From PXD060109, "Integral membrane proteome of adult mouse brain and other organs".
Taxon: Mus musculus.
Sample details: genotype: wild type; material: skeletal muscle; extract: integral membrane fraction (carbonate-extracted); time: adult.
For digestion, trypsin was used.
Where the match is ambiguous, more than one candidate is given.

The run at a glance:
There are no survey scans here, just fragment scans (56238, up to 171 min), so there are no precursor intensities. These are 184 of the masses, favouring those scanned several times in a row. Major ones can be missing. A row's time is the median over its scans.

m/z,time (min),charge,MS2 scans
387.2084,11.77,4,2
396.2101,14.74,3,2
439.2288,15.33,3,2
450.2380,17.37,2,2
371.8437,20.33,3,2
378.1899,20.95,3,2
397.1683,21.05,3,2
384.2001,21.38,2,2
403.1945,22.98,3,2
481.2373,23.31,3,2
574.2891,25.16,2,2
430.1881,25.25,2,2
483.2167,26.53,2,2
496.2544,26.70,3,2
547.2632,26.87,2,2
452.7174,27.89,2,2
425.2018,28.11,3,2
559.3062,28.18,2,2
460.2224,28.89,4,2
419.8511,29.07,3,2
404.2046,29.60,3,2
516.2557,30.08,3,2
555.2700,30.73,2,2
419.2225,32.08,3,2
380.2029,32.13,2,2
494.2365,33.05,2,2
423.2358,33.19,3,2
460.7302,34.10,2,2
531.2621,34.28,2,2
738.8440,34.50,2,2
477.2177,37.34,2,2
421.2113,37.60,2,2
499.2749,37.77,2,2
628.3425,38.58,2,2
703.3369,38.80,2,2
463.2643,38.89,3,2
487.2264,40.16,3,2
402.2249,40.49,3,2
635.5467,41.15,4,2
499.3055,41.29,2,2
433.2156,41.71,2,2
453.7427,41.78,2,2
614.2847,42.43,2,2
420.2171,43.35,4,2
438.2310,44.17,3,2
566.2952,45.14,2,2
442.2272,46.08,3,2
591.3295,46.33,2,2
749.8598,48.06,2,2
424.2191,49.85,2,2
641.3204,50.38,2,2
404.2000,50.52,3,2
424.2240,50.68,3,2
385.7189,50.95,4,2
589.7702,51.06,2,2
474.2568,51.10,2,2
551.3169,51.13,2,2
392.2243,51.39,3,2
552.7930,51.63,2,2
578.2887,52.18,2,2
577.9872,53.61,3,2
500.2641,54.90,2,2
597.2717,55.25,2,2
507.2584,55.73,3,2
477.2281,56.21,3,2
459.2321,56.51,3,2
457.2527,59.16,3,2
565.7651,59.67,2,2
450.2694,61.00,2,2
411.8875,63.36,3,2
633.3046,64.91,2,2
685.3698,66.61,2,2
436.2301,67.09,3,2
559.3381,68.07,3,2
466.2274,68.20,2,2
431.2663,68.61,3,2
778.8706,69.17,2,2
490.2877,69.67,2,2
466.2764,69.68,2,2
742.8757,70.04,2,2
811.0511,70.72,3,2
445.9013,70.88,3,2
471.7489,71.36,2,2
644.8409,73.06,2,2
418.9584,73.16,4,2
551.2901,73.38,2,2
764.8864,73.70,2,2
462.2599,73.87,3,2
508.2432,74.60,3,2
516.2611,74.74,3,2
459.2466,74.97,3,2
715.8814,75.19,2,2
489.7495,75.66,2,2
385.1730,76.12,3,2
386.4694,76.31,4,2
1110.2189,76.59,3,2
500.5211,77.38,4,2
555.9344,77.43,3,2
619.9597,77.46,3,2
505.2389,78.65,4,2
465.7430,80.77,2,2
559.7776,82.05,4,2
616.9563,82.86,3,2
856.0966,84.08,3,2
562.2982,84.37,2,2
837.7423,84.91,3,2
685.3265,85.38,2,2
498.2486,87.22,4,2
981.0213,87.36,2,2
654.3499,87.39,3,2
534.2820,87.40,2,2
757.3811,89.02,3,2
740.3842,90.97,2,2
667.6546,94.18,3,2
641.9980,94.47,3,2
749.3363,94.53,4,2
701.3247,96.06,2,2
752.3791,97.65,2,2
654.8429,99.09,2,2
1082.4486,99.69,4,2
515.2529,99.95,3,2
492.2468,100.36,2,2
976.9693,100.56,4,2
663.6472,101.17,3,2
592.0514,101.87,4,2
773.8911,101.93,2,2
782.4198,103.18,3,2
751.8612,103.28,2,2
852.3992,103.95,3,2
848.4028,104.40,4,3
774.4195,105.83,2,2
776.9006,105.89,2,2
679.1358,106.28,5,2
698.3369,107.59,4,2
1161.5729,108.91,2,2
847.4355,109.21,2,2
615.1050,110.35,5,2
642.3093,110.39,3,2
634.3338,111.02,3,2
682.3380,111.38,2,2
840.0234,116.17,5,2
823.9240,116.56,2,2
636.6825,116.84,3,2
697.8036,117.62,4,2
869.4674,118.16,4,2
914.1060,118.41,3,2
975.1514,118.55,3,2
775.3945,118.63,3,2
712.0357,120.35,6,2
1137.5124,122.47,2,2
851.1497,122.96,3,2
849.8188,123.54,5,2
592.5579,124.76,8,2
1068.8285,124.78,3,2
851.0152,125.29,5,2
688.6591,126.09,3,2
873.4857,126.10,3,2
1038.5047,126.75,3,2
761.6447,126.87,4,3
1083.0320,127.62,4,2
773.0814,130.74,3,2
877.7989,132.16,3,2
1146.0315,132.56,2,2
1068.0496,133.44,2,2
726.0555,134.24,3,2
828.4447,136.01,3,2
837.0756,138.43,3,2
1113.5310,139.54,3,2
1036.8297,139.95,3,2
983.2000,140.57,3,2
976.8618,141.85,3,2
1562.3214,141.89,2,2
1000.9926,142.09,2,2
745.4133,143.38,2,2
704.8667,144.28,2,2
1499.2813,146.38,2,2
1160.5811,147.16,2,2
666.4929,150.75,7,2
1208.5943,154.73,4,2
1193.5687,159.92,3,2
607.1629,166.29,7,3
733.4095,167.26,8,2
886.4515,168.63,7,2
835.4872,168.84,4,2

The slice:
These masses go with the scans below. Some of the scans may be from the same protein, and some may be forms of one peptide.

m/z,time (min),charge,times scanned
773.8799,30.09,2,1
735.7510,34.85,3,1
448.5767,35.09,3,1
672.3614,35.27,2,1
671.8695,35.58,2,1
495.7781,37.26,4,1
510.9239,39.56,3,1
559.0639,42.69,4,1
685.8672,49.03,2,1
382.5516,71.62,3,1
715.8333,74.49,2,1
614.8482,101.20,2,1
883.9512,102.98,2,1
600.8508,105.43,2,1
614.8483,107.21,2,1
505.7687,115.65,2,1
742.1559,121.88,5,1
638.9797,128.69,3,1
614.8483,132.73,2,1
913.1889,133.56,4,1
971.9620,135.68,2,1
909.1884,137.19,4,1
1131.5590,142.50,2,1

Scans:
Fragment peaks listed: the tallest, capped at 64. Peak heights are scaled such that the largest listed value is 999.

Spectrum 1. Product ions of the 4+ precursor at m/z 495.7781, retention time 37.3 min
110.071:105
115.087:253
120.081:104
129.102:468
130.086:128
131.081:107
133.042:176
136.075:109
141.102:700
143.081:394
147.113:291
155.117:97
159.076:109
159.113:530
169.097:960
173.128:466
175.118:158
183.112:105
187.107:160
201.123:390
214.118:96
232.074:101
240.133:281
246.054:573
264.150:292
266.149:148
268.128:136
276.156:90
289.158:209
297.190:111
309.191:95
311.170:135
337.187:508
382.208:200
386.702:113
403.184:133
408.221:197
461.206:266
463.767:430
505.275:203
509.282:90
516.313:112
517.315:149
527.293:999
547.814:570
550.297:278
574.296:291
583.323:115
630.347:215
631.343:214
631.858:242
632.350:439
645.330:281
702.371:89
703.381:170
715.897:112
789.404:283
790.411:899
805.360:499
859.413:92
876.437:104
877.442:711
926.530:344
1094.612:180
Identified fragments: y(1) at 147.113, y(2) at 276.156, y(5) at 630.347, y(8) at 926.530, y(8)^2 at 463.767, y(10) at 1094.612, y(10)^2 at 547.814, y(11)^2 at 583.323, y(12)^2 at 631.858, y(14)^2 at 715.897, b(2) at 143.081, b(3) at 214.118, b(4) at 311.170, b(5) at 382.208, b(7) at 550.297, y(1)-H2O at 129.102, y(1)-NH3 at 130.086, a(2) at 115.087, internal AAP at 240.133, internal PAP at 266.149, internal PAK at 297.190, internal APAP at 337.187, internal PAPAPA at 505.275
Candidate peptides:
* AAAPAPAPAPAPAPAKPKEEK (0.99)

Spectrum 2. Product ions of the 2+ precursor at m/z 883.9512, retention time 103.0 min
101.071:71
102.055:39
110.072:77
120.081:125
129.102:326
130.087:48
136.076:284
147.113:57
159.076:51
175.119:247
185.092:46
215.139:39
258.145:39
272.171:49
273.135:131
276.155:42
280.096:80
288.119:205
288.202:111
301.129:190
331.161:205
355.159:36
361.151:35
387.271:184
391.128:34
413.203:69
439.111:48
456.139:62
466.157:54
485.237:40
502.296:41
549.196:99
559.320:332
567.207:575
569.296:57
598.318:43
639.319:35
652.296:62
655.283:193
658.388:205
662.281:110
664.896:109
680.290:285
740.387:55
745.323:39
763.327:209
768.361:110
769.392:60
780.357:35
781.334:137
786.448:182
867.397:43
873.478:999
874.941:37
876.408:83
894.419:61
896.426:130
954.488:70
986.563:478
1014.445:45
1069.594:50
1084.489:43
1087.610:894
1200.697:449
Identified fragments: y(1) at 175.119, y(2) at 288.202, y(3) at 387.271, y(4) at 502.296, y(5) at 559.320, y(6) at 658.388, y(7) at 786.448, y(8) at 873.478, y(9) at 986.563, y(10) at 1087.610, y(11) at 1200.697, y(12)^2 at 664.896, y(13)^2 at 740.387, b(2) at 159.076, b(3) at 288.119, b(4) at 439.111, b(5) at 567.207, b(6) at 680.290, b(7) at 781.334, b(8) at 894.419, y(10)-H2O at 1069.594, b(5)-H2O at 549.196, b(6)-H2O at 662.281, b(7)-H2O at 763.327, b(8)-H2O at 876.408, a(6) at 652.296, p-H2O^2 at 874.941, internal IT at 215.139, internal C(triox)K at 280.096, internal GEC(triox)K at 466.157, immonium Q at 101.071, immonium E at 102.055
Candidate peptides:
* TGEC(triox)KITLSQVGDVLR (0.90)

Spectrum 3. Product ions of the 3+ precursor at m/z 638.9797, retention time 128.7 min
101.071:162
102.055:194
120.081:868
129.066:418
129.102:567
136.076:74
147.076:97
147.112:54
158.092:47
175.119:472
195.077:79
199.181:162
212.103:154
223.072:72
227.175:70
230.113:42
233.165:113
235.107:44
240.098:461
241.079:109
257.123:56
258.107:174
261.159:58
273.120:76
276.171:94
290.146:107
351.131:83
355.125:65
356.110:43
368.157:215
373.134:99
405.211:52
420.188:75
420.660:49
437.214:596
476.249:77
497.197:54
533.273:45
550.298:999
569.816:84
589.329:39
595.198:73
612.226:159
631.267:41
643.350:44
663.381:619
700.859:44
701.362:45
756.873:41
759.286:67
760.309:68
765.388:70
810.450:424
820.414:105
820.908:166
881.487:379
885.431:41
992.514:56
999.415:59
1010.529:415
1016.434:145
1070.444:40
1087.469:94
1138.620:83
Identified fragments: y(1) at 175.119, y(2) at 290.146, y(3) at 437.214, y(4) at 550.298, y(5) at 663.381, y(6) at 810.450, y(7) at 881.487, y(8) at 1010.529, y(9) at 1138.620, y(9)^2 at 569.816, y(10)^2 at 643.350, y(11)^2 at 700.859, y(12)^2 at 765.388, b(2) at 258.107, y(1)-NH3 at 158.092, y(2)-NH3 at 273.120, y(3)-NH3 at 420.188, y(4)-NH3 at 533.273, y(8)-H2O at 992.514, y(12)-NH3^2 at 756.873, y(13)-H2O^2 at 820.414, y(13)-NH3^2 at 820.908, b(2)-H2O at 240.098, b(2)-NH3 at 241.079, b(3)-H2O at 368.157, b(4)-H2O at 497.197, b(5)-H2O at 612.226, b(8)-H2O at 1016.434, b(9)-H2O at 1087.469, a(1) at 102.055, a(2) at 230.113, internal LL-CO at 199.181, internal LL at 227.175, internal FL-CO at 233.165, internal QQ at 257.123, internal FL at 261.159, internal FK at 276.171, internal QED-H2O at 355.125, internal QED at 373.134, internal FKE at 405.211, internal FKEA at 476.249, immonium Q at 101.071, immonium F at 120.081, y(11)^2 isotope at 701.362
Candidate peptides:
* EQQEDFKEAFLLFDR (0.99)

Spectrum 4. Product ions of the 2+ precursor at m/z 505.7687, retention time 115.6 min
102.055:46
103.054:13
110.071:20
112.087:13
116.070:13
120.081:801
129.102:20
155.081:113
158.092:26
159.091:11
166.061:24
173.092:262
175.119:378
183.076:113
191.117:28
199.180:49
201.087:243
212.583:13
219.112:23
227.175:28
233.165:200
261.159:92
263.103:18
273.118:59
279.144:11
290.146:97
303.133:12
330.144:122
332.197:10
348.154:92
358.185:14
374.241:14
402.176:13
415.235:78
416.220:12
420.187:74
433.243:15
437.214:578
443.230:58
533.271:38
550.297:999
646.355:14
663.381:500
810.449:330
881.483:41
Compared with scan 3, this peptide measures about 904.39 Da lighter. The peaks in common include scan 3's y(1), y(2), y(3), y(4), y(5), y(6) and y(7).
Identified fragments: y(1) at 175.119, y(2) at 290.146, y(3) at 437.214, y(4) at 550.297, y(5) at 663.381, y(5)^2 at 332.197, y(6) at 810.449, y(7) at 881.483, b(2) at 201.087, b(3) at 348.154, y(1)-NH3 at 158.092, y(2)-NH3 at 273.118, y(3)-NH3 at 420.187, y(4)-NH3 at 533.271, y(5)-NH3 at 646.355, b(2)-H2O at 183.076, b(3)-H2O at 330.144, b(4)-H2O at 443.230, a(1) at 102.055, a(2) at 173.092, internal AF-CO at 191.117, internal LL-CO at 199.180, internal AF at 219.112, internal LL at 227.175, internal FL-CO at 233.165, internal FL at 261.159, internal FD at 263.103, internal FLL at 374.241, immonium R-NH3 at 112.087, immonium F at 120.081
Candidate peptides:
* EAFLLFDR (0.99)

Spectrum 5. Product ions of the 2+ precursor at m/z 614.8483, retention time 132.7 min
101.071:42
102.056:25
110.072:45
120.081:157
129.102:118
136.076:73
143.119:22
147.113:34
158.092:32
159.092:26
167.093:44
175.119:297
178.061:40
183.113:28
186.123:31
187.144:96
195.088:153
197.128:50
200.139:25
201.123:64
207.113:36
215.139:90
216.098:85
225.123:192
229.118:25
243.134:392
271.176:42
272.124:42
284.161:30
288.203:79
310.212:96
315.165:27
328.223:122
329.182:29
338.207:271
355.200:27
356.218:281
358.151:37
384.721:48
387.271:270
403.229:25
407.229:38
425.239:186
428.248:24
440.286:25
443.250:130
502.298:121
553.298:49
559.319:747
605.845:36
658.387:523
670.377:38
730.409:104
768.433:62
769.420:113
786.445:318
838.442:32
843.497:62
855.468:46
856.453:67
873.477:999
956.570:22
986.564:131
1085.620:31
Relative to scan 2, the neutral mass is about 538.21 Da lighter. The peaks in common include scan 2's y(2), y(3), y(4), y(5), y(6), y(7), y(8) and y(9). Moved by the same mass: scan 2's b(7) to 243.134 (b(2) here), b(8) to 356.218 (b(3) here).
Identified fragments: y(1) at 175.119, y(2) at 288.203, y(3) at 387.271, y(4) at 502.298, y(5) at 559.319, y(6) at 658.387, y(7) at 786.445, y(8) at 873.477, y(9) at 986.564, b(2) at 243.134, b(3) at 356.218, b(4) at 443.250, b(6) at 670.377, y(1)-NH3 at 158.092, y(2)-NH3 at 271.176, y(7)-H2O at 768.433, y(7)-NH3 at 769.420, y(7)-H2O^2 at 384.721, y(8)-H2O at 855.468, y(8)-NH3 at 856.453, b(2)-H2O at 225.123, b(3)-H2O at 338.207, b(4)-H2O at 425.239, b(5)-H2O at 553.298, a(2) at 215.139, a(3) at 328.223, p-H2O^2 at 605.845, internal LS-H2O at 183.113, internal LS at 201.123, internal SQ at 216.098, internal VGD at 272.124, internal SQV at 315.165, internal LSQ at 329.182, internal LSQV at 428.248, immonium Q at 101.071
Candidate peptides:
* (fo)-ITLSQVGDVLR (0.85)
* something unlisted (0.15)

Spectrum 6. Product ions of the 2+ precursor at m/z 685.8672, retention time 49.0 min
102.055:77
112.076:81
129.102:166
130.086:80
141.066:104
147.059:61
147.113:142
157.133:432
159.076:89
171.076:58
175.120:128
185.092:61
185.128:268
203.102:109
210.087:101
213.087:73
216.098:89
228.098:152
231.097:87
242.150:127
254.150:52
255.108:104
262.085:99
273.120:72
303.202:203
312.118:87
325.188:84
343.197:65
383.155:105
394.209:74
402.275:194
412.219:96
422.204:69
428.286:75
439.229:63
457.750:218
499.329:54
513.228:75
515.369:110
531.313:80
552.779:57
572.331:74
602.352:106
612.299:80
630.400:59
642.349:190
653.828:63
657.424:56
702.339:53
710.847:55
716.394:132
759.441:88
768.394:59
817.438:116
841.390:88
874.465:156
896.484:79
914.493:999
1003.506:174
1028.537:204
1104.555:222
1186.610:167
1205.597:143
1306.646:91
Identified fragments: y(1) at 147.113, y(2) at 303.202, y(3) at 402.275, y(4) at 531.313, y(5) at 602.352, y(6) at 716.394, y(7) at 817.438, y(8) at 914.493, y(8)^2 at 457.750, y(9) at 1028.537, y(11) at 1186.610, b(2) at 185.128, b(3) at 242.150, b(4) at 343.197, y(1)-H2O at 129.102, y(1)-NH3 at 130.086, y(8)-H2O at 896.484, b(4)-H2O at 325.188, b(5)-H2O at 439.229, a(2) at 157.133, internal GT-H2O at 141.066, internal GT at 159.076, internal TN at 216.098, internal GTN-H2O at 255.108, internal GTN at 273.120, internal PTNAE at 513.228, internal PTNAEV at 612.299, immonium E at 102.055
Candidate peptides:
* ALGTNPTNAEVK(fo)K (0.90)

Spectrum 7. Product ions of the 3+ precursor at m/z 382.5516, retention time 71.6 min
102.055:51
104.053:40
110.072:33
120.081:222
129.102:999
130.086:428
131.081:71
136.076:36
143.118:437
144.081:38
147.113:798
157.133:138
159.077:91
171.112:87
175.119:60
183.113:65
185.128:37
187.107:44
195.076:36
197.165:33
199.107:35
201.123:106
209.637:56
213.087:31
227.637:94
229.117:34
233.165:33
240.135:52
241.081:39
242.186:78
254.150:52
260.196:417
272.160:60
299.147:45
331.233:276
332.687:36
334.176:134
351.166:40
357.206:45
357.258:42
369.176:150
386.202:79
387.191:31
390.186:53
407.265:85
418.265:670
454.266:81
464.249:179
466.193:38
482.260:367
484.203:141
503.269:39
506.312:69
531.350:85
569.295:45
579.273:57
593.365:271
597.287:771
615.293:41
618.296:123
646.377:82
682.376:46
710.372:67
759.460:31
Identified fragments: y(1) at 147.113, y(2) at 260.196, y(3) at 331.233, y(4) at 418.265, y(4)^2 at 209.637, y(5) at 531.350, y(6) at 646.377, y(7) at 759.460, b(3) at 387.191, b(5) at 615.293, y(1)-H2O at 129.102, y(1)-NH3 at 130.086, y(2)-H2O at 242.186, y(4)-NH3^2 at 201.123, b(2)-H2O at 241.081, b(3)-H2O at 369.176, b(4)-H2O at 482.260, b(5)-H2O at 597.287, b(5)-H2O^2 at 299.147, b(6)-H2O at 710.372, a(1) at 102.055, internal SA-CO at 131.081, internal AI-CO at 157.133, internal SA at 159.077, internal AI at 185.128, internal ID at 229.117, internal LSA-H2O at 254.150, internal LSA at 272.160
Candidate peptides:
* EEKIDLSAIK (0.99)

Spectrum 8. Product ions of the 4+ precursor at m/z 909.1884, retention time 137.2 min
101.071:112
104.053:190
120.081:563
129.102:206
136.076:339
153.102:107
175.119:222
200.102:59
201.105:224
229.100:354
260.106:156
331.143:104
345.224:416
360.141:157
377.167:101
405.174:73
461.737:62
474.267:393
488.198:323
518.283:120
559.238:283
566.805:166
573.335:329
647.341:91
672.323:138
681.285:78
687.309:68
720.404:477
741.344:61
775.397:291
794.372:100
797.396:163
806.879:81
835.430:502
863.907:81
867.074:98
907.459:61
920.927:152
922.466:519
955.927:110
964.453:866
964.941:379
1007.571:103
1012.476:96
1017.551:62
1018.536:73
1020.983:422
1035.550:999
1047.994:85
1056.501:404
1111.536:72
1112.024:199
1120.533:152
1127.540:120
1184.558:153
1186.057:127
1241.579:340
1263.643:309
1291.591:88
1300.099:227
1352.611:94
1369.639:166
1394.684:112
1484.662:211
Identified fragments: y(1) at 175.119, y(3) at 345.224, y(4) at 474.267, y(5) at 573.335, y(6) at 720.404, y(7) at 835.430, y(9) at 1127.540, y(10) at 1184.558, y(11) at 1241.579, y(12) at 1369.639, y(13) at 1484.662, y(14)^2 at 806.879, y(15)^2 at 863.907, y(16)^2 at 920.927, y(18)^2 at 1020.983, y(19)^2 at 1056.501, y(20)^2 at 1120.533, y(21)^2 at 1186.057, y(23)^2 at 1300.099, y(23)^3 at 867.074, b(5) at 647.341, b(6) at 775.397, b(7) at 922.466, b(7)^2 at 461.737, b(8) at 1035.550, b(8)^2 at 518.283, b(9)^2 at 566.805, b(10) at 1263.643, b(11) at 1394.684, b(13)^2 at 797.396, y(12)-NH3 at 1352.611, y(17)-NH3^2 at 955.927, y(18)-NH3^2 at 1012.476, y(19)-NH3^2 at 1047.994, y(20)-H2O^2 at 1111.536, y(20)-NH3^2 at 1112.024, y(23)-NH3^2 at 1291.591, internal QA at 200.102, internal PM-CO at 201.105, internal PM at 229.100, internal MQ at 260.106, internal MQA at 331.143, internal PMM at 360.141, internal FEQ at 405.174, internal PMMQ at 488.198, internal PMMQA at 559.238, internal PMMQAI at 672.323, immonium Q at 101.071, immonium M at 104.053, immonium F at 120.081, immonium Y at 136.076
Candidate peptides:
* KIEFEQFLPMMQAISNNKDQGGYEDFVEGLR (0.99)

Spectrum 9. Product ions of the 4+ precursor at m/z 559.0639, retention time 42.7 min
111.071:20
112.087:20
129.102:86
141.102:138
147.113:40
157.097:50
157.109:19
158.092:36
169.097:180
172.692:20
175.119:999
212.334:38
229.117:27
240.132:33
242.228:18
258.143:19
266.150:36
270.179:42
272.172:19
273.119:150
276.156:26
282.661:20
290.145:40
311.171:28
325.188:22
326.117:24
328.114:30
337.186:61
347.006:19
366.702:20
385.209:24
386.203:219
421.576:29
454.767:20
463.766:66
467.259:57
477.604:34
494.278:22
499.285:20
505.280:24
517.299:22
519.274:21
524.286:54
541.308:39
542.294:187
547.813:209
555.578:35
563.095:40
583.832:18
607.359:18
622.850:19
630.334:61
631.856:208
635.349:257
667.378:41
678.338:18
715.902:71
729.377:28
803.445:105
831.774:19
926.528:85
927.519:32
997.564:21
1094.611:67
Against scan 1, this peptide measures about 253.14 Da heavier. Recurring here: that scan's y(1), y(2), y(8), y(8)^2, y(10), y(10)^2, y(12)^2 and y(14)^2. Moved by the same mass: scan 1's b(3) to 467.259 (b(5) here), b(5) to 635.349 (b(7) here), b(7) to 803.445 (b(9) here).
Identified fragments: y(1) at 147.113, y(2) at 276.156, y(8) at 926.528, y(8)^2 at 463.766, y(9) at 997.564, y(9)^2 at 499.285, y(10) at 1094.611, y(10)^2 at 547.813, y(12)^2 at 631.856, y(12)^3 at 421.576, y(13)^2 at 667.378, y(14)^2 at 715.902, y(14)^3 at 477.604, b(1) at 157.097, b(3) at 325.188, b(5) at 467.259, b(6)^2 at 282.661, b(7) at 635.349, b(8)^2 at 366.702, b(9) at 803.445, y(2)-H2O at 258.143, y(8)-H2O^2 at 454.767, y(12)-H2O^2 at 622.850, a(1) at 129.102, a(7) at 607.359, internal PAA at 240.132, internal PAP at 266.150, internal PAAA at 311.171, internal APAP at 337.186
Candidate peptides:
* (fo)-KPAAAPAPAPAPAPAPAKPKEEK (0.60)
* K(fo)PAAAPAPAPAPAPAPAKPKEEK (0.25)
* something unlisted (0.15)
These differ only in where the modification sits.

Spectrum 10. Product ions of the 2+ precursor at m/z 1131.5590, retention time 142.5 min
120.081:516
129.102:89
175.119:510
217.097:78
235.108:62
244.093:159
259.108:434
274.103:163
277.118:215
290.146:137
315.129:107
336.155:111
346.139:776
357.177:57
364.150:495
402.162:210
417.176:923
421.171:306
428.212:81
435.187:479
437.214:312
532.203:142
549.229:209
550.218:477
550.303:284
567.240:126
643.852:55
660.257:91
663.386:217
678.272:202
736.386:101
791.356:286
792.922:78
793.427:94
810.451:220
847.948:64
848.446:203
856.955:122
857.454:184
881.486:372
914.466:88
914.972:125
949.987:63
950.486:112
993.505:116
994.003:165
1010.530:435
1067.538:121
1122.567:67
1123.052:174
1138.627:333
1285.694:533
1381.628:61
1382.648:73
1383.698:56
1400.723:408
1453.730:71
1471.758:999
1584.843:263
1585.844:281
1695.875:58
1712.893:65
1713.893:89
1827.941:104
Against scan 4, this peptide measures about 1251.58 Da heavier. Recurring here: that scan's y(1), y(2), y(3), y(4), y(5), y(6) and y(7).
Identified fragments: y(1) at 175.119, y(2) at 290.146, y(3) at 437.214, y(4) at 550.303, y(5) at 663.386, y(6) at 810.451, y(7) at 881.486, y(8) at 1010.530, y(9) at 1138.627, y(10) at 1285.694, y(11) at 1400.723, y(12) at 1471.758, y(12)^2 at 736.386, y(13) at 1584.843, y(13)^2 at 792.922, y(14) at 1712.893, y(14)^2 at 856.955, y(15) at 1827.941, y(15)^2 at 914.466, y(16)^2 at 949.987, y(17)^2 at 993.505, b(2) at 277.118, b(3) at 364.150, b(4) at 435.187, b(5) at 550.218, b(6) at 678.272, b(7) at 791.356, b(12) at 1381.628, y(6)-NH3 at 793.427, y(11)-NH3 at 1383.698, y(14)-NH3 at 1695.875, y(14)-H2O^2 at 847.948, y(14)-NH3^2 at 848.446, b(2)-H2O at 259.108, b(3)-H2O at 346.139, b(4)-H2O at 417.176, b(5)-H2O at 532.203, b(6)-H2O at 660.257, a(3) at 336.155, p-NH3^2 at 1123.052, internal FS-H2O at 217.097, internal FS at 235.108, internal DQ at 244.093, internal SAD at 274.103, internal ADQ at 315.129, internal DQI at 357.177, internal SADQ at 402.162, internal FSAD at 421.171, internal ADQI at 428.212, immonium F at 120.081, y(14)^2 isotope at 857.454, y(15)^2 isotope at 914.972, y(16)^2 isotope at 950.486, y(17)^2 isotope at 994.003, y(13) isotope at 1585.844, y(14) isotope at 1713.893
Candidate peptides:
* (ac)-SFSADQIADFKEAFLLFDR (0.99)

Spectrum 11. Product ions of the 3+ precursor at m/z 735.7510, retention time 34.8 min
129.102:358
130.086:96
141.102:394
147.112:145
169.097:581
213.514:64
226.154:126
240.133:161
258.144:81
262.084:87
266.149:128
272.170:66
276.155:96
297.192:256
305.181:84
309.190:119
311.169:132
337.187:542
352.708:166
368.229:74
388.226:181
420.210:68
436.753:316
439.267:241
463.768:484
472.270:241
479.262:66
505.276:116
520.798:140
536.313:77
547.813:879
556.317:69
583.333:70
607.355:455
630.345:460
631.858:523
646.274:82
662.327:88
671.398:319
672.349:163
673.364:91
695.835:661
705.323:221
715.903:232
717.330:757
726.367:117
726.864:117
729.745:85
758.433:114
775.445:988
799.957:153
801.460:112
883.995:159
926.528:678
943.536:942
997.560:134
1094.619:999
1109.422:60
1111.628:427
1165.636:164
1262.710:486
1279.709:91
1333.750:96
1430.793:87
Relative to scan 1, this peptide measures about 225.15 Da heavier. The peaks in common include scan 1's y(5), y(8), y(8)^2, y(10), y(10)^2, y(11)^2, y(12)^2 and y(14)^2. Shifted by that mass: scan 1's b(2) to 368.229 (b(4) here), b(3) to 439.267 (b(5) here), b(4) to 536.313 (b(6) here), b(5) to 607.355 (b(7) here), b(7) to 775.445 (b(9) here).
Identified fragments: y(1) at 147.112, y(2) at 276.155, y(5) at 630.345, y(6) at 758.433, y(8) at 926.528, y(8)^2 at 463.768, y(9) at 997.560, y(10) at 1094.619, y(10)^2 at 547.813, y(11)^2 at 583.333, y(12) at 1262.710, y(12)^2 at 631.858, y(13) at 1333.750, y(14) at 1430.793, y(14)^2 at 715.903, y(16)^2 at 799.957, y(18)^2 at 883.995, b(2) at 226.154, b(3) at 297.192, b(4) at 368.229, b(5) at 439.267, b(6) at 536.313, b(7) at 607.355, b(8)^2 at 352.708, b(9) at 775.445, b(9)^2 at 388.226, b(10)^2 at 436.753, b(11) at 943.536, b(11)^2 at 472.270, b(12)^2 at 520.798, b(13) at 1111.628, b(13)^2 at 556.317, b(15) at 1279.709, y(1)-H2O at 129.102, y(1)-NH3 at 130.086, y(2)-H2O at 258.144, p-H2O^3 at 729.745, internal PA-CO at 141.102, internal PA at 169.097, internal PAA at 240.133, internal PAP at 266.149, internal PAAA at 311.169, internal APAP at 337.187, internal PAAAPA at 479.262, internal PAPAPA at 505.276
Candidate peptides:
* KPAAAPAPAPAPAPAPAKPKEEK (0.99)

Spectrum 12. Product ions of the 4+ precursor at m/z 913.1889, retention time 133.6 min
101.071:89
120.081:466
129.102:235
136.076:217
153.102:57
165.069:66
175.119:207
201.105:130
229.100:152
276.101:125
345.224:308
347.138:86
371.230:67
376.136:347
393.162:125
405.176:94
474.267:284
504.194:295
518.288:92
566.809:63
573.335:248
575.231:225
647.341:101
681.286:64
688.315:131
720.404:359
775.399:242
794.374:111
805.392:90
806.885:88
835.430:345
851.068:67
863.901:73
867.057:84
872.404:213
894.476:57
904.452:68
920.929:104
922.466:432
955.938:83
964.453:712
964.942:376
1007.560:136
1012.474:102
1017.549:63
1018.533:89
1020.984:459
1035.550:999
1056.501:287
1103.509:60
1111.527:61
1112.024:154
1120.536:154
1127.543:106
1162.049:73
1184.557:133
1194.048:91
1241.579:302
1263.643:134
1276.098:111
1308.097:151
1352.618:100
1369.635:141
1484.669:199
Compared with scan 8, the neutral mass is about 16.00 Da heavier. Shared peaks include that scan's y(12), y(13), y(14)^2, y(15)^2, y(16)^2, y(18)^2, y(19)^2 and y(20)^2. Shifted by that mass, divided by the ion's charge: that scan's b(13)^2 to 805.392, y(21)^2 to 1194.048, y(23)^2 to 1308.097, y(23)^3 to 872.404.
Identified fragments: y(1) at 175.119, y(3) at 345.224, y(4) at 474.267, y(5) at 573.335, y(6) at 720.404, y(7) at 835.430, y(9) at 1127.543, y(10) at 1184.557, y(11) at 1241.579, y(12) at 1369.635, y(13) at 1484.669, y(14)^2 at 806.885, y(15)^2 at 863.901, y(16)^2 at 920.929, y(18)^2 at 1020.984, y(19)^2 at 1056.501, y(20)^2 at 1120.536, y(21)^2 at 1194.048, y(23)^2 at 1308.097, y(23)^3 at 872.404, b(3) at 371.230, b(5) at 647.341, b(6) at 775.399, b(7) at 922.466, b(8) at 1035.550, b(9)^2 at 566.809, b(10) at 1263.643, b(13)^2 at 805.392, y(12)-NH3 at 1352.618, y(17)-NH3^2 at 955.938, y(18)-NH3^2 at 1012.474, y(20)-H2O^2 at 1111.527, y(20)-NH3^2 at 1112.024, y(21)-CH4SO^2 at 1162.049, y(23)-CH4SO^2 at 1276.098, b(7)-H2O at 904.452, b(8)-H2O at 1017.549, b(8)-NH3 at 1018.533, a(7) at 894.476, a(8) at 1007.560, internal PM-CO at 201.105, internal PM at 229.100, internal M(ox)Q at 276.101, internal M(ox)QA at 347.138, internal PMM(ox) at 376.136, internal FEQ at 405.176, internal PMM(ox)Q at 504.194, internal PMM(ox)QA at 575.231, internal PMM(ox)QAI at 688.315, immonium Q at 101.071, immonium F at 120.081, immonium Y at 136.076
Candidate peptides:
* KIEFEQFLPMM(ox)QAISNNKDQGGYEDFVEGLR (0.98)

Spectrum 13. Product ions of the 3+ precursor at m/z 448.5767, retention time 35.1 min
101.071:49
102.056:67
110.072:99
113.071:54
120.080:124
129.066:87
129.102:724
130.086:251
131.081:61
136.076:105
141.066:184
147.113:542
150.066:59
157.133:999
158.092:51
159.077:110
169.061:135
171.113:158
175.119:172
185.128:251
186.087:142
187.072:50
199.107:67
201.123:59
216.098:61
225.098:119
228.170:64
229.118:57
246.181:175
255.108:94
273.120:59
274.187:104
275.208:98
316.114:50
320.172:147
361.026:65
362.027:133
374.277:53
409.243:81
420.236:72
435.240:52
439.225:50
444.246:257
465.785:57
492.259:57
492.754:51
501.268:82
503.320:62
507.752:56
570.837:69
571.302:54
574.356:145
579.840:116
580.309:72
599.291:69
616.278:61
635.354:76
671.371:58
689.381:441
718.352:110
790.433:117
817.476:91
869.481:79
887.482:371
Relative to scan 6, this peptide measures about 27.01 Da lighter. The peaks in common include scan 6's b(2) and y(1). Moved by the same mass, divided by the ion's charge: that scan's y(6) to 689.381, y(7) to 790.433, y(8) to 887.482, y(8)^2 to 444.246.
Identified fragments: y(1) at 147.113, y(2) at 275.208, y(3) at 374.277, y(4) at 503.320, y(5) at 574.356, y(6) at 689.381, y(7) at 790.433, y(8) at 887.482, y(8)^2 at 444.246, y(9)^2 at 501.268, b(2) at 185.128, y(1)-H2O at 129.102, y(1)-NH3 at 130.086, y(6)-H2O at 671.371, y(8)-H2O at 869.481, y(8)-H2O^2 at 435.240, y(9)-H2O^2 at 492.259, y(9)-NH3^2 at 492.754, y(11)-H2O^2 at 571.302, b(5)-H2O at 439.225, a(2) at 157.133, internal GT-CO at 131.081, internal GT-H2O at 141.066, internal GT at 159.077, internal LG at 171.113, internal N(deam)A at 187.072, internal PT at 199.107, internal EV-CO at 201.123, internal TN at 216.098, internal VK at 228.170, internal EV at 229.118, internal GTN-H2O at 255.108, internal GTN at 273.120, internal N(deam)AE at 316.114, immonium E at 102.056
Candidate peptides:
* ALGTNPTN(deam)AEVKK (0.99)

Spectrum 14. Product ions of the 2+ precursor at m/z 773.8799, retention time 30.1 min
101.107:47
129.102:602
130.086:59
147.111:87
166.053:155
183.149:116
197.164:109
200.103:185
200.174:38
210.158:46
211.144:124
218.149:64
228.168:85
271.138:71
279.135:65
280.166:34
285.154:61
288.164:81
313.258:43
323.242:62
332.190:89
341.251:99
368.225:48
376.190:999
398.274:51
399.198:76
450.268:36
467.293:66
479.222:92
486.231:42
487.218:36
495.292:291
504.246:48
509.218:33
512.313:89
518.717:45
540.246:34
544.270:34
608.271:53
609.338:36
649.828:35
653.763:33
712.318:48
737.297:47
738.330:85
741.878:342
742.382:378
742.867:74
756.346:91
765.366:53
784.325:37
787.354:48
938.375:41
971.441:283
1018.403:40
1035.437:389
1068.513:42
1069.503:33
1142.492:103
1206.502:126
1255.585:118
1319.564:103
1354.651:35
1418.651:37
Identified fragments: y(1) at 147.111, y(2) at 218.149, y(3) at 332.190, y(4) at 479.222, y(5) at 608.271, y(6) at 737.297, y(8) at 938.375, y(9) at 1035.437, y(11) at 1206.502, y(12) at 1319.564, y(13) at 1418.651, b(2) at 228.168, b(3) at 341.251, b(4) at 398.274, b(5) at 512.313, b(10) at 1068.513, y(1)-H2O at 129.102, y(1)-NH3 at 130.086, y(5)-CH4SO at 544.270, y(7)-CH4SO at 787.354, y(9)-NH3 at 1018.403, y(9)-H2O^2 at 509.218, y(11)-CH4SO at 1142.492, y(12)-CH4SO at 1255.585, y(13)-CH4SO at 1354.651, b(2)-H2O at 210.158, b(2)-NH3 at 211.144, b(3)-H2O at 323.242, b(5)-NH3 at 495.292, a(1) at 101.107, a(2) at 200.174, a(3) at 313.258, p-CH4SO^2 at 741.878, p-NH3^2 at 765.366, internal LGN at 285.154, p-CH4SO^2 isotope at 742.382
Candidate peptides:
* KVLGNPSNEEM(ox)NAK (0.99)

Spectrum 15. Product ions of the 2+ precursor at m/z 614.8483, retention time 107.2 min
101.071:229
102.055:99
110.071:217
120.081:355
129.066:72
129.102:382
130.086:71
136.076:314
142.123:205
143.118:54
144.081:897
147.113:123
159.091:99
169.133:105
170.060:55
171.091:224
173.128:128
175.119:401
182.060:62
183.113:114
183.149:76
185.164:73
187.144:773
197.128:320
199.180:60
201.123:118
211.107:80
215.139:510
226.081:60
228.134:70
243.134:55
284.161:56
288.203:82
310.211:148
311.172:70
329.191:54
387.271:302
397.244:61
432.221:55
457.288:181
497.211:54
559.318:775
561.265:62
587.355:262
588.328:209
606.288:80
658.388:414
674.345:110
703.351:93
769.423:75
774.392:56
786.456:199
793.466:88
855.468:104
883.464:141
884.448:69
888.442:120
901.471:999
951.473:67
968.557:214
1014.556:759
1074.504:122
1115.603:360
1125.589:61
Same precursor as scan 5, but 26 min earlier. A modification may sit on another residue here, which would move the fragments between the two sites. Recurring here: scan 5's y(1), y(2), y(3), y(5) and y(6).
Identified fragments: y(1) at 175.119, y(2) at 288.203, y(3) at 387.271, y(5) at 559.318, y(6) at 658.388, y(8) at 901.471, y(9) at 1014.556, y(10) at 1115.603, b(2) at 215.139, y(7)-NH3 at 769.423, y(8)-H2O at 883.464, y(8)-NH3 at 884.448, b(2)-H2O at 197.128, b(3)-H2O at 310.211, a(2) at 187.144, internal QV at 228.134, immonium Q at 101.071
Candidate peptides:
* ITLS(fo)QVGDVLR (0.90)

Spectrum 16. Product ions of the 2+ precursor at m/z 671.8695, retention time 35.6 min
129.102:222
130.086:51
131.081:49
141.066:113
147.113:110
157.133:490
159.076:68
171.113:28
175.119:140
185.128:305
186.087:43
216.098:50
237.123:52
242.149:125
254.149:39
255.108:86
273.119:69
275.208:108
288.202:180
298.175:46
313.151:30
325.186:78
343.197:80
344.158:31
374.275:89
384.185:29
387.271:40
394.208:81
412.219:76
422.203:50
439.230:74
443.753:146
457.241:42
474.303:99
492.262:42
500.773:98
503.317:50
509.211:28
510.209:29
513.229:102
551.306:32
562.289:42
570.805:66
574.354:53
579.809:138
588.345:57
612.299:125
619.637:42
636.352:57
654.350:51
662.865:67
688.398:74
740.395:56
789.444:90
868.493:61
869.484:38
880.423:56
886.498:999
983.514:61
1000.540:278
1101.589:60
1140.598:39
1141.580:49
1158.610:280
Against scan 13, this peptide measures about 0.98 Da lighter. Shared peaks include scan 13's b(2), y(1), y(2), y(3), y(4) and y(5). Moved by the same mass, divided by the ion's charge: that scan's y(6) to 688.398, y(7) to 789.444, y(8) to 886.498, y(8)^2 to 443.753, y(9)^2 to 500.773.
Identified fragments: y(1) at 147.113, y(2) at 275.208, y(3) at 374.275, y(4) at 503.317, y(5) at 574.354, y(6) at 688.398, y(7) at 789.444, y(8) at 886.498, y(8)^2 at 443.753, y(9) at 1000.540, y(9)^2 at 500.773, y(10) at 1101.589, y(11) at 1158.610, y(11)^2 at 579.809, y(12)^2 at 636.352, b(2) at 185.128, b(3) at 242.149, b(4) at 343.197, b(5) at 457.241, y(1)-H2O at 129.102, y(1)-NH3 at 130.086, y(8)-H2O at 868.493, y(9)-NH3 at 983.514, y(9)-NH3^2 at 492.262, y(11)-H2O at 1140.598, y(11)-NH3 at 1141.580, y(11)-H2O^2 at 570.805, b(4)-H2O at 325.186, b(5)-H2O at 439.230, a(2) at 157.133, p-H2O^2 at 662.865, internal GT-CO at 131.081, internal GT-H2O at 141.066, internal GT at 159.076, internal LG at 171.113, internal NA at 186.087, internal TN at 216.098, internal GTN-H2O at 255.108, internal GTN at 273.119, internal TNP at 313.151, internal PTNA at 384.185, internal PTNAE at 513.229, internal PTNAEV at 612.299
Candidate peptides:
* ALGTNPTNAEVKK (0.99)

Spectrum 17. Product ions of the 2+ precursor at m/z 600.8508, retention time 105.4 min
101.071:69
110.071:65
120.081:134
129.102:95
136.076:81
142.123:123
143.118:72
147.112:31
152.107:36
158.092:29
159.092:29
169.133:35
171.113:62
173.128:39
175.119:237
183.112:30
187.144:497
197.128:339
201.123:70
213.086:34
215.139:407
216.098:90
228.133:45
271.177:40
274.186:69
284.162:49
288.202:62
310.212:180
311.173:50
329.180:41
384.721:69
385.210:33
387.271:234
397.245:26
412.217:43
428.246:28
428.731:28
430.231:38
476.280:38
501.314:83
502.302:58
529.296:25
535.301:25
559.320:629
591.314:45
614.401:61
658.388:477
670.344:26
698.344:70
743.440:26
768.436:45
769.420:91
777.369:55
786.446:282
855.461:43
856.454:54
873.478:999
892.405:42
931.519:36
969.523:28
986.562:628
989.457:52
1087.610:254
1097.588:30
Compared with scan 5, this peptide measures about 27.99 Da lighter. Recurring here: that scan's y(2), y(3), y(4), y(5), y(6), y(7), y(8) and y(9). Shifted by that mass: that scan's b(2) to 215.139.
Identified fragments: y(1) at 175.119, y(2) at 288.202, y(3) at 387.271, y(4) at 502.302, y(5) at 559.320, y(6) at 658.388, y(7) at 786.446, y(8) at 873.478, y(9) at 986.562, y(10) at 1087.610, b(2) at 215.139, y(1)-NH3 at 158.092, y(2)-NH3 at 271.177, y(7)-H2O at 768.436, y(7)-NH3 at 769.420, y(7)-H2O^2 at 384.721, y(7)-NH3^2 at 385.210, y(8)-H2O at 855.461, y(8)-NH3 at 856.454, y(8)-NH3^2 at 428.731, y(10)-H2O^2 at 535.301, b(2)-H2O at 197.128, b(3)-H2O at 310.212, b(4)-H2O at 397.245, a(2) at 187.144, internal LS-CO at 173.128, internal LS-H2O at 183.112, internal LS at 201.123, internal SQ at 216.098, internal QV at 228.133, internal LSQ-H2O at 311.173, internal LSQ at 329.180, internal TLSQ at 430.231, immonium Q at 101.071
Candidate peptides:
* ITLSQVGDVLR (0.99)

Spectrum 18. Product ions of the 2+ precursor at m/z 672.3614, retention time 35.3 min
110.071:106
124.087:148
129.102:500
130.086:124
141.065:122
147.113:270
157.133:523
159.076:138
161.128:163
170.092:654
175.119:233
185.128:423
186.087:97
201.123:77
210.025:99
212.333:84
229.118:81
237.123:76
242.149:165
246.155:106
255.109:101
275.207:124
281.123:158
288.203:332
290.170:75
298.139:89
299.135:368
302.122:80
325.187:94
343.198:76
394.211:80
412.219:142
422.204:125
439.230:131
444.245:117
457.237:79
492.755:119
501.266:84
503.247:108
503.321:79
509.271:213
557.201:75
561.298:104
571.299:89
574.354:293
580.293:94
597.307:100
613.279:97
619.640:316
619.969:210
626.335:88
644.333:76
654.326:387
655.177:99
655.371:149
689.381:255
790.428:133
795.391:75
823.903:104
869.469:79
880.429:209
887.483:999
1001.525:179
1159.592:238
Same neutral mass as scan 13, in a different charge state and at about the same time. The peaks in common include that scan's y(2), y(4), y(5), y(6), y(7), y(8), y(8)^2 and y(9)^2.
Identified fragments: y(1) at 147.113, y(2) at 275.207, y(4) at 503.321, y(5) at 574.354, y(6) at 689.381, y(7) at 790.428, y(8) at 887.483, y(8)^2 at 444.245, y(9) at 1001.525, y(9)^2 at 501.266, y(11) at 1159.592, y(11)^2 at 580.293, b(2) at 185.128, b(3) at 242.149, b(4) at 343.198, b(5) at 457.237, y(1)-H2O at 129.102, y(1)-NH3 at 130.086, y(8)-H2O at 869.469, y(9)-NH3^2 at 492.755, y(11)-H2O^2 at 571.299, b(4)-H2O at 325.187, b(5)-H2O at 439.230, a(2) at 157.133, internal GT-H2O at 141.065, internal GT at 159.076, internal EV-CO at 201.123, internal EV at 229.118, internal PTN(deam)AEV at 613.279
Candidate peptides:
* ALGTNPTN(deam)AEVKK (0.99)

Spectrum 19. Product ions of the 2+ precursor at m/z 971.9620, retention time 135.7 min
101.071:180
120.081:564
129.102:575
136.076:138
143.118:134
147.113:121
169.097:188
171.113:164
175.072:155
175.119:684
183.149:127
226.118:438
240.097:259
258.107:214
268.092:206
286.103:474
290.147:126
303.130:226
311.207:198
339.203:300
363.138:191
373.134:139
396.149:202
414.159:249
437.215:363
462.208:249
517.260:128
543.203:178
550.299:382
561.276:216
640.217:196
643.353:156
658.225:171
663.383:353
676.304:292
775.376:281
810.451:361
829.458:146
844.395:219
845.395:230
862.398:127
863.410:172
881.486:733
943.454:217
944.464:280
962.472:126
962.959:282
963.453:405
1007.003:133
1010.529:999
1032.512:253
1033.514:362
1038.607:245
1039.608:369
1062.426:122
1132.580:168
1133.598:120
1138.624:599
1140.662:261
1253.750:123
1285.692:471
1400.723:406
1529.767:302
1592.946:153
Compared with scan 3, the neutral mass is about 27.99 Da heavier. Recurring here: scan 3's y(3), y(4), y(5), y(6), y(7), y(8), y(9) and y(10)^2. Shifted by that mass: that scan's b(2) to 286.103.
Identified fragments: y(1) at 175.119, y(2) at 290.147, y(3) at 437.215, y(4) at 550.299, y(5) at 663.383, y(6) at 810.451, y(7) at 881.486, y(8) at 1010.529, y(9) at 1138.624, y(10) at 1285.692, y(10)^2 at 643.353, y(11) at 1400.723, y(12) at 1529.767, b(2) at 286.103, b(3) at 414.159, b(4) at 543.203, b(5) at 658.225, b(2)-H2O at 268.092, b(3)-H2O at 396.149, b(5)-H2O at 640.217, a(2) at 258.107, p-H2O^2 at 962.959, p-NH3^2 at 963.453, internal QED at 373.134, immonium Q at 101.071, immonium F at 120.081
Candidate peptides:
* (fo)-EQQEDFKEAFLLFDR (0.80)
* something unlisted (0.20)

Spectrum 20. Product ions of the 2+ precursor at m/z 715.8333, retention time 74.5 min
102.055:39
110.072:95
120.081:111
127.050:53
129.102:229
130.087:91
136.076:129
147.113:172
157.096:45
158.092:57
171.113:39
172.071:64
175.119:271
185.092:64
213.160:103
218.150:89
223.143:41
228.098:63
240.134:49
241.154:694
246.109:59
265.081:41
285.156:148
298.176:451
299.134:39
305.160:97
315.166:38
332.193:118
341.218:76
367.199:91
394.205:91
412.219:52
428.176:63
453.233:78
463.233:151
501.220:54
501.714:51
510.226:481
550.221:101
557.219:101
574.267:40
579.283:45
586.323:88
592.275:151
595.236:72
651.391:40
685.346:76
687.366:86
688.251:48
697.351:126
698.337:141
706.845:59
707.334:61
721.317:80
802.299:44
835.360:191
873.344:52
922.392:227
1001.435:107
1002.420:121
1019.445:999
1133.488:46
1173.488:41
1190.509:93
Against scan 14, the neutral mass is about 116.09 Da lighter. The peaks in common include that scan's y(1), y(2) and y(3).
Identified fragments: y(1) at 147.113, y(2) at 218.150, y(3) at 332.193, y(4) at 463.233, y(5) at 592.275, y(6) at 721.317, y(7) at 835.360, y(8) at 922.392, y(9) at 1019.445, y(9)^2 at 510.226, y(10) at 1133.488, y(11) at 1190.509, b(2) at 241.154, b(3) at 298.176, b(4) at 412.219, y(1)-H2O at 129.102, y(1)-NH3 at 130.087, y(3)-NH3 at 315.166, y(5)-H2O at 574.267, y(9)-H2O at 1001.435, y(9)-NH3 at 1002.420, y(9)-H2O^2 at 501.220, y(9)-NH3^2 at 501.714, y(11)-NH3 at 1173.488, b(2)-H2O at 223.143, b(4)-H2O at 394.205, a(2) at 213.160, internal PS-CO at 157.096, internal LG at 171.113, internal GN at 172.071, internal PS at 185.092, internal LGN at 285.156, internal NPS at 299.134, internal PSNE at 428.176, internal PSNEE at 557.219, immonium E at 102.055
Candidate peptides:
* (fo)-VLGNPSNEEMNAK (0.85)
* something unlisted (0.15)

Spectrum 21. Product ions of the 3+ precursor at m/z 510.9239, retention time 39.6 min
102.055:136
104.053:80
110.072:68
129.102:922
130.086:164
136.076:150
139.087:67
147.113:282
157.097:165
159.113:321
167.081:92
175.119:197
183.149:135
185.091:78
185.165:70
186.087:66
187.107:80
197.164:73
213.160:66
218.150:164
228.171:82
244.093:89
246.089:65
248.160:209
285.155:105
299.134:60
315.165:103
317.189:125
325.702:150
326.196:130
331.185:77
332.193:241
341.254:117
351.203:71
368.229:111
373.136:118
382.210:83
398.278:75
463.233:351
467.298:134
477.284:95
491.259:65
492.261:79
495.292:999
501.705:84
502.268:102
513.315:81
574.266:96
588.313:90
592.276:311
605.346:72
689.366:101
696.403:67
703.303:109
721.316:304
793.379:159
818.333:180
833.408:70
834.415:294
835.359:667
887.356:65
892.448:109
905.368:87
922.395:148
Against scan 14, the neutral mass is about 16.00 Da lighter. Recurring here: that scan's b(2), b(3), b(4), y(1), y(2) and y(3). Moved by the same mass: scan 14's y(4) to 463.233, y(5) to 592.276, y(6) to 721.316, y(8) to 922.395.
Identified fragments: y(1) at 147.113, y(2) at 218.150, y(3) at 332.193, y(4) at 463.233, y(5) at 592.276, y(6) at 721.316, y(7) at 835.359, y(8) at 922.395, b(2) at 228.171, b(3) at 341.254, b(4) at 398.278, b(7) at 696.403, y(1)-H2O at 129.102, y(1)-NH3 at 130.086, y(3)-NH3 at 315.165, y(5)-H2O at 574.266, y(6)-H2O at 703.303, y(7)-NH3 at 818.333, y(8)-NH3 at 905.368, b(5)-NH3 at 495.292, internal PS-CO at 157.097, internal PS-H2O at 167.081, internal PS at 185.091, internal VL-CO at 185.165, internal NA at 186.087, internal VL at 213.160, internal NE at 244.093, internal MN at 246.089, internal LGN at 285.155, internal NPS at 299.134, internal NEE at 373.136, internal LGNP at 382.210, immonium E at 102.055, immonium M at 104.053
Candidate peptides:
* KVLGNPSNEEMNAK (0.99)

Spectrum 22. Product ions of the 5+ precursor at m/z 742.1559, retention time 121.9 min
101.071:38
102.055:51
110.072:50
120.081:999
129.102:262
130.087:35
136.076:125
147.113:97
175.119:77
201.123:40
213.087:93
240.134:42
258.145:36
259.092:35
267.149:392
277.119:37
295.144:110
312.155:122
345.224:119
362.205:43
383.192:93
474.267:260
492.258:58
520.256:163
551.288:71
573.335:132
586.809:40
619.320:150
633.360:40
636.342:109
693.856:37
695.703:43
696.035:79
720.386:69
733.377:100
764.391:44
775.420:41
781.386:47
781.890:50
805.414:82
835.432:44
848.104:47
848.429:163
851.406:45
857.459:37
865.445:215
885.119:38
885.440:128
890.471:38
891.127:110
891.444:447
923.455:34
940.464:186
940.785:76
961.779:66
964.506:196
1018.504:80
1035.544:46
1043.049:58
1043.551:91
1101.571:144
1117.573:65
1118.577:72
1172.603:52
Identified fragments: nothing assigned
Candidate peptides: no confident match

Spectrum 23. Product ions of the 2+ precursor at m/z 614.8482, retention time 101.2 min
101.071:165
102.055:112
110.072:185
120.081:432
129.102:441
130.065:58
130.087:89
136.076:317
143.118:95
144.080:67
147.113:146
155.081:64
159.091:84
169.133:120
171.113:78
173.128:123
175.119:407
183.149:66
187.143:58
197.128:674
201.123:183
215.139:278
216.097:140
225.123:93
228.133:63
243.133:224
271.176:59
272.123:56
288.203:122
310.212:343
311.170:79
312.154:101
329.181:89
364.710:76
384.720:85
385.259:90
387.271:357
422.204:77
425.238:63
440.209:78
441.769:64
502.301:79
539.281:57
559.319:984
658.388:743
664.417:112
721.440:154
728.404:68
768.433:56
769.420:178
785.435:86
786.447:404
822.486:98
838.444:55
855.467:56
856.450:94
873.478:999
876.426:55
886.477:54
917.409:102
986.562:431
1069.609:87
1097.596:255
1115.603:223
The same precursor as scan 5, but 32 min earlier. The peaks in common include that scan's y(2), y(3), y(4), y(5), y(6), y(7), y(8) and y(9).
Identified fragments: y(1) at 175.119, y(2) at 288.203, y(3) at 387.271, y(4) at 502.301, y(5) at 559.319, y(6) at 658.388, y(7) at 786.447, y(8) at 873.478, y(9) at 986.562, b(2) at 243.133, y(2)-NH3 at 271.176, y(7)-H2O at 768.433, y(7)-NH3 at 769.420, y(7)-H2O^2 at 384.720, y(8)-H2O at 855.467, y(8)-NH3 at 856.450, y(10)-H2O at 1069.609, b(2)-H2O at 225.123, b(4)-H2O at 425.238, a(2) at 215.139, internal LS-CO at 173.128, internal LS at 201.123, internal SQ at 216.097, internal QV at 228.133, internal VGD at 272.123, internal LSQ-H2O at 311.170, internal LSQ at 329.181, immonium Q at 101.071
Candidate peptides:
* (fo)-ITLSQVGDVLR (0.55)
* IT(fo)LSQVGDVLR (0.35)
These differ only in where the modification sits.

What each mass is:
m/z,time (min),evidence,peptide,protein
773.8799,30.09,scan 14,KVLGNPSNEEM(ox)NAK,Myl1
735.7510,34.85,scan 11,KPAAAPAPAPAPAPAPAKPKEEK,Myl1
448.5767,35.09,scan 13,ALGTNPTN(deam)AEVKK,Myl1
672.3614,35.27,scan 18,ALGTNPTN(deam)AEVKK,Myl1
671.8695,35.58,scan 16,ALGTNPTNAEVKK,Myl1
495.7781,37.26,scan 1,AAAPAPAPAPAPAPAKPKEEK,Myl1
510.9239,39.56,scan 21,KVLGNPSNEEMNAK,Myl1
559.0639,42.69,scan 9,(fo)-KPAAAPAPAPAPAPAPAKPKEEK (site uncertain),Myl1
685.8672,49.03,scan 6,ALGTNPTNAEVK(fo)K,Myl1
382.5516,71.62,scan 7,EEKIDLSAIK,Myl1
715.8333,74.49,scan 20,(fo)-VLGNPSNEEMNAK,Myl1
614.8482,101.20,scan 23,(fo)-ITLSQVGDVLR (site uncertain),Myl1
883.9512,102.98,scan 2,TGEC(triox)KITLSQVGDVLR,Myl1
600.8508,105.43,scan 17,ITLSQVGDVLR,Myl1
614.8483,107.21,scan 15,ITLS(fo)QVGDVLR,Myl1
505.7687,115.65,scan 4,EAFLLFDR,Myl1 (or a close relative)
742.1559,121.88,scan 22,unknown,-
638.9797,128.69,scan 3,EQQEDFKEAFLLFDR,Myl1
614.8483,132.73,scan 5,(fo)-ITLSQVGDVLR,Myl1
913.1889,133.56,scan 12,KIEFEQFLPMM(ox)QAISNNKDQGGYEDFVEGLR,Myl1
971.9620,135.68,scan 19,(fo)-EQQEDFKEAFLLFDR (uncertain),"Myl1, if the peptide is right"
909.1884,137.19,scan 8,KIEFEQFLPMMQAISNNKDQGGYEDFVEGLR,Myl1
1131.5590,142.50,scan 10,(ac)-SFSADQIADFKEAFLLFDR,a variant or close relative of Myl1

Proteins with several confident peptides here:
- Scans 1, 2, 3, 4, 5, 6, 7, 8, 9, 10, 11, 12, 13, 14, 15, 16, 17, 18, 20, 21 and 23: 12 peptides of Myosin light chain 1/3, skeletal muscle isoform (Myl1, P05977) or of its close relatives. Scan 19 may belong here too.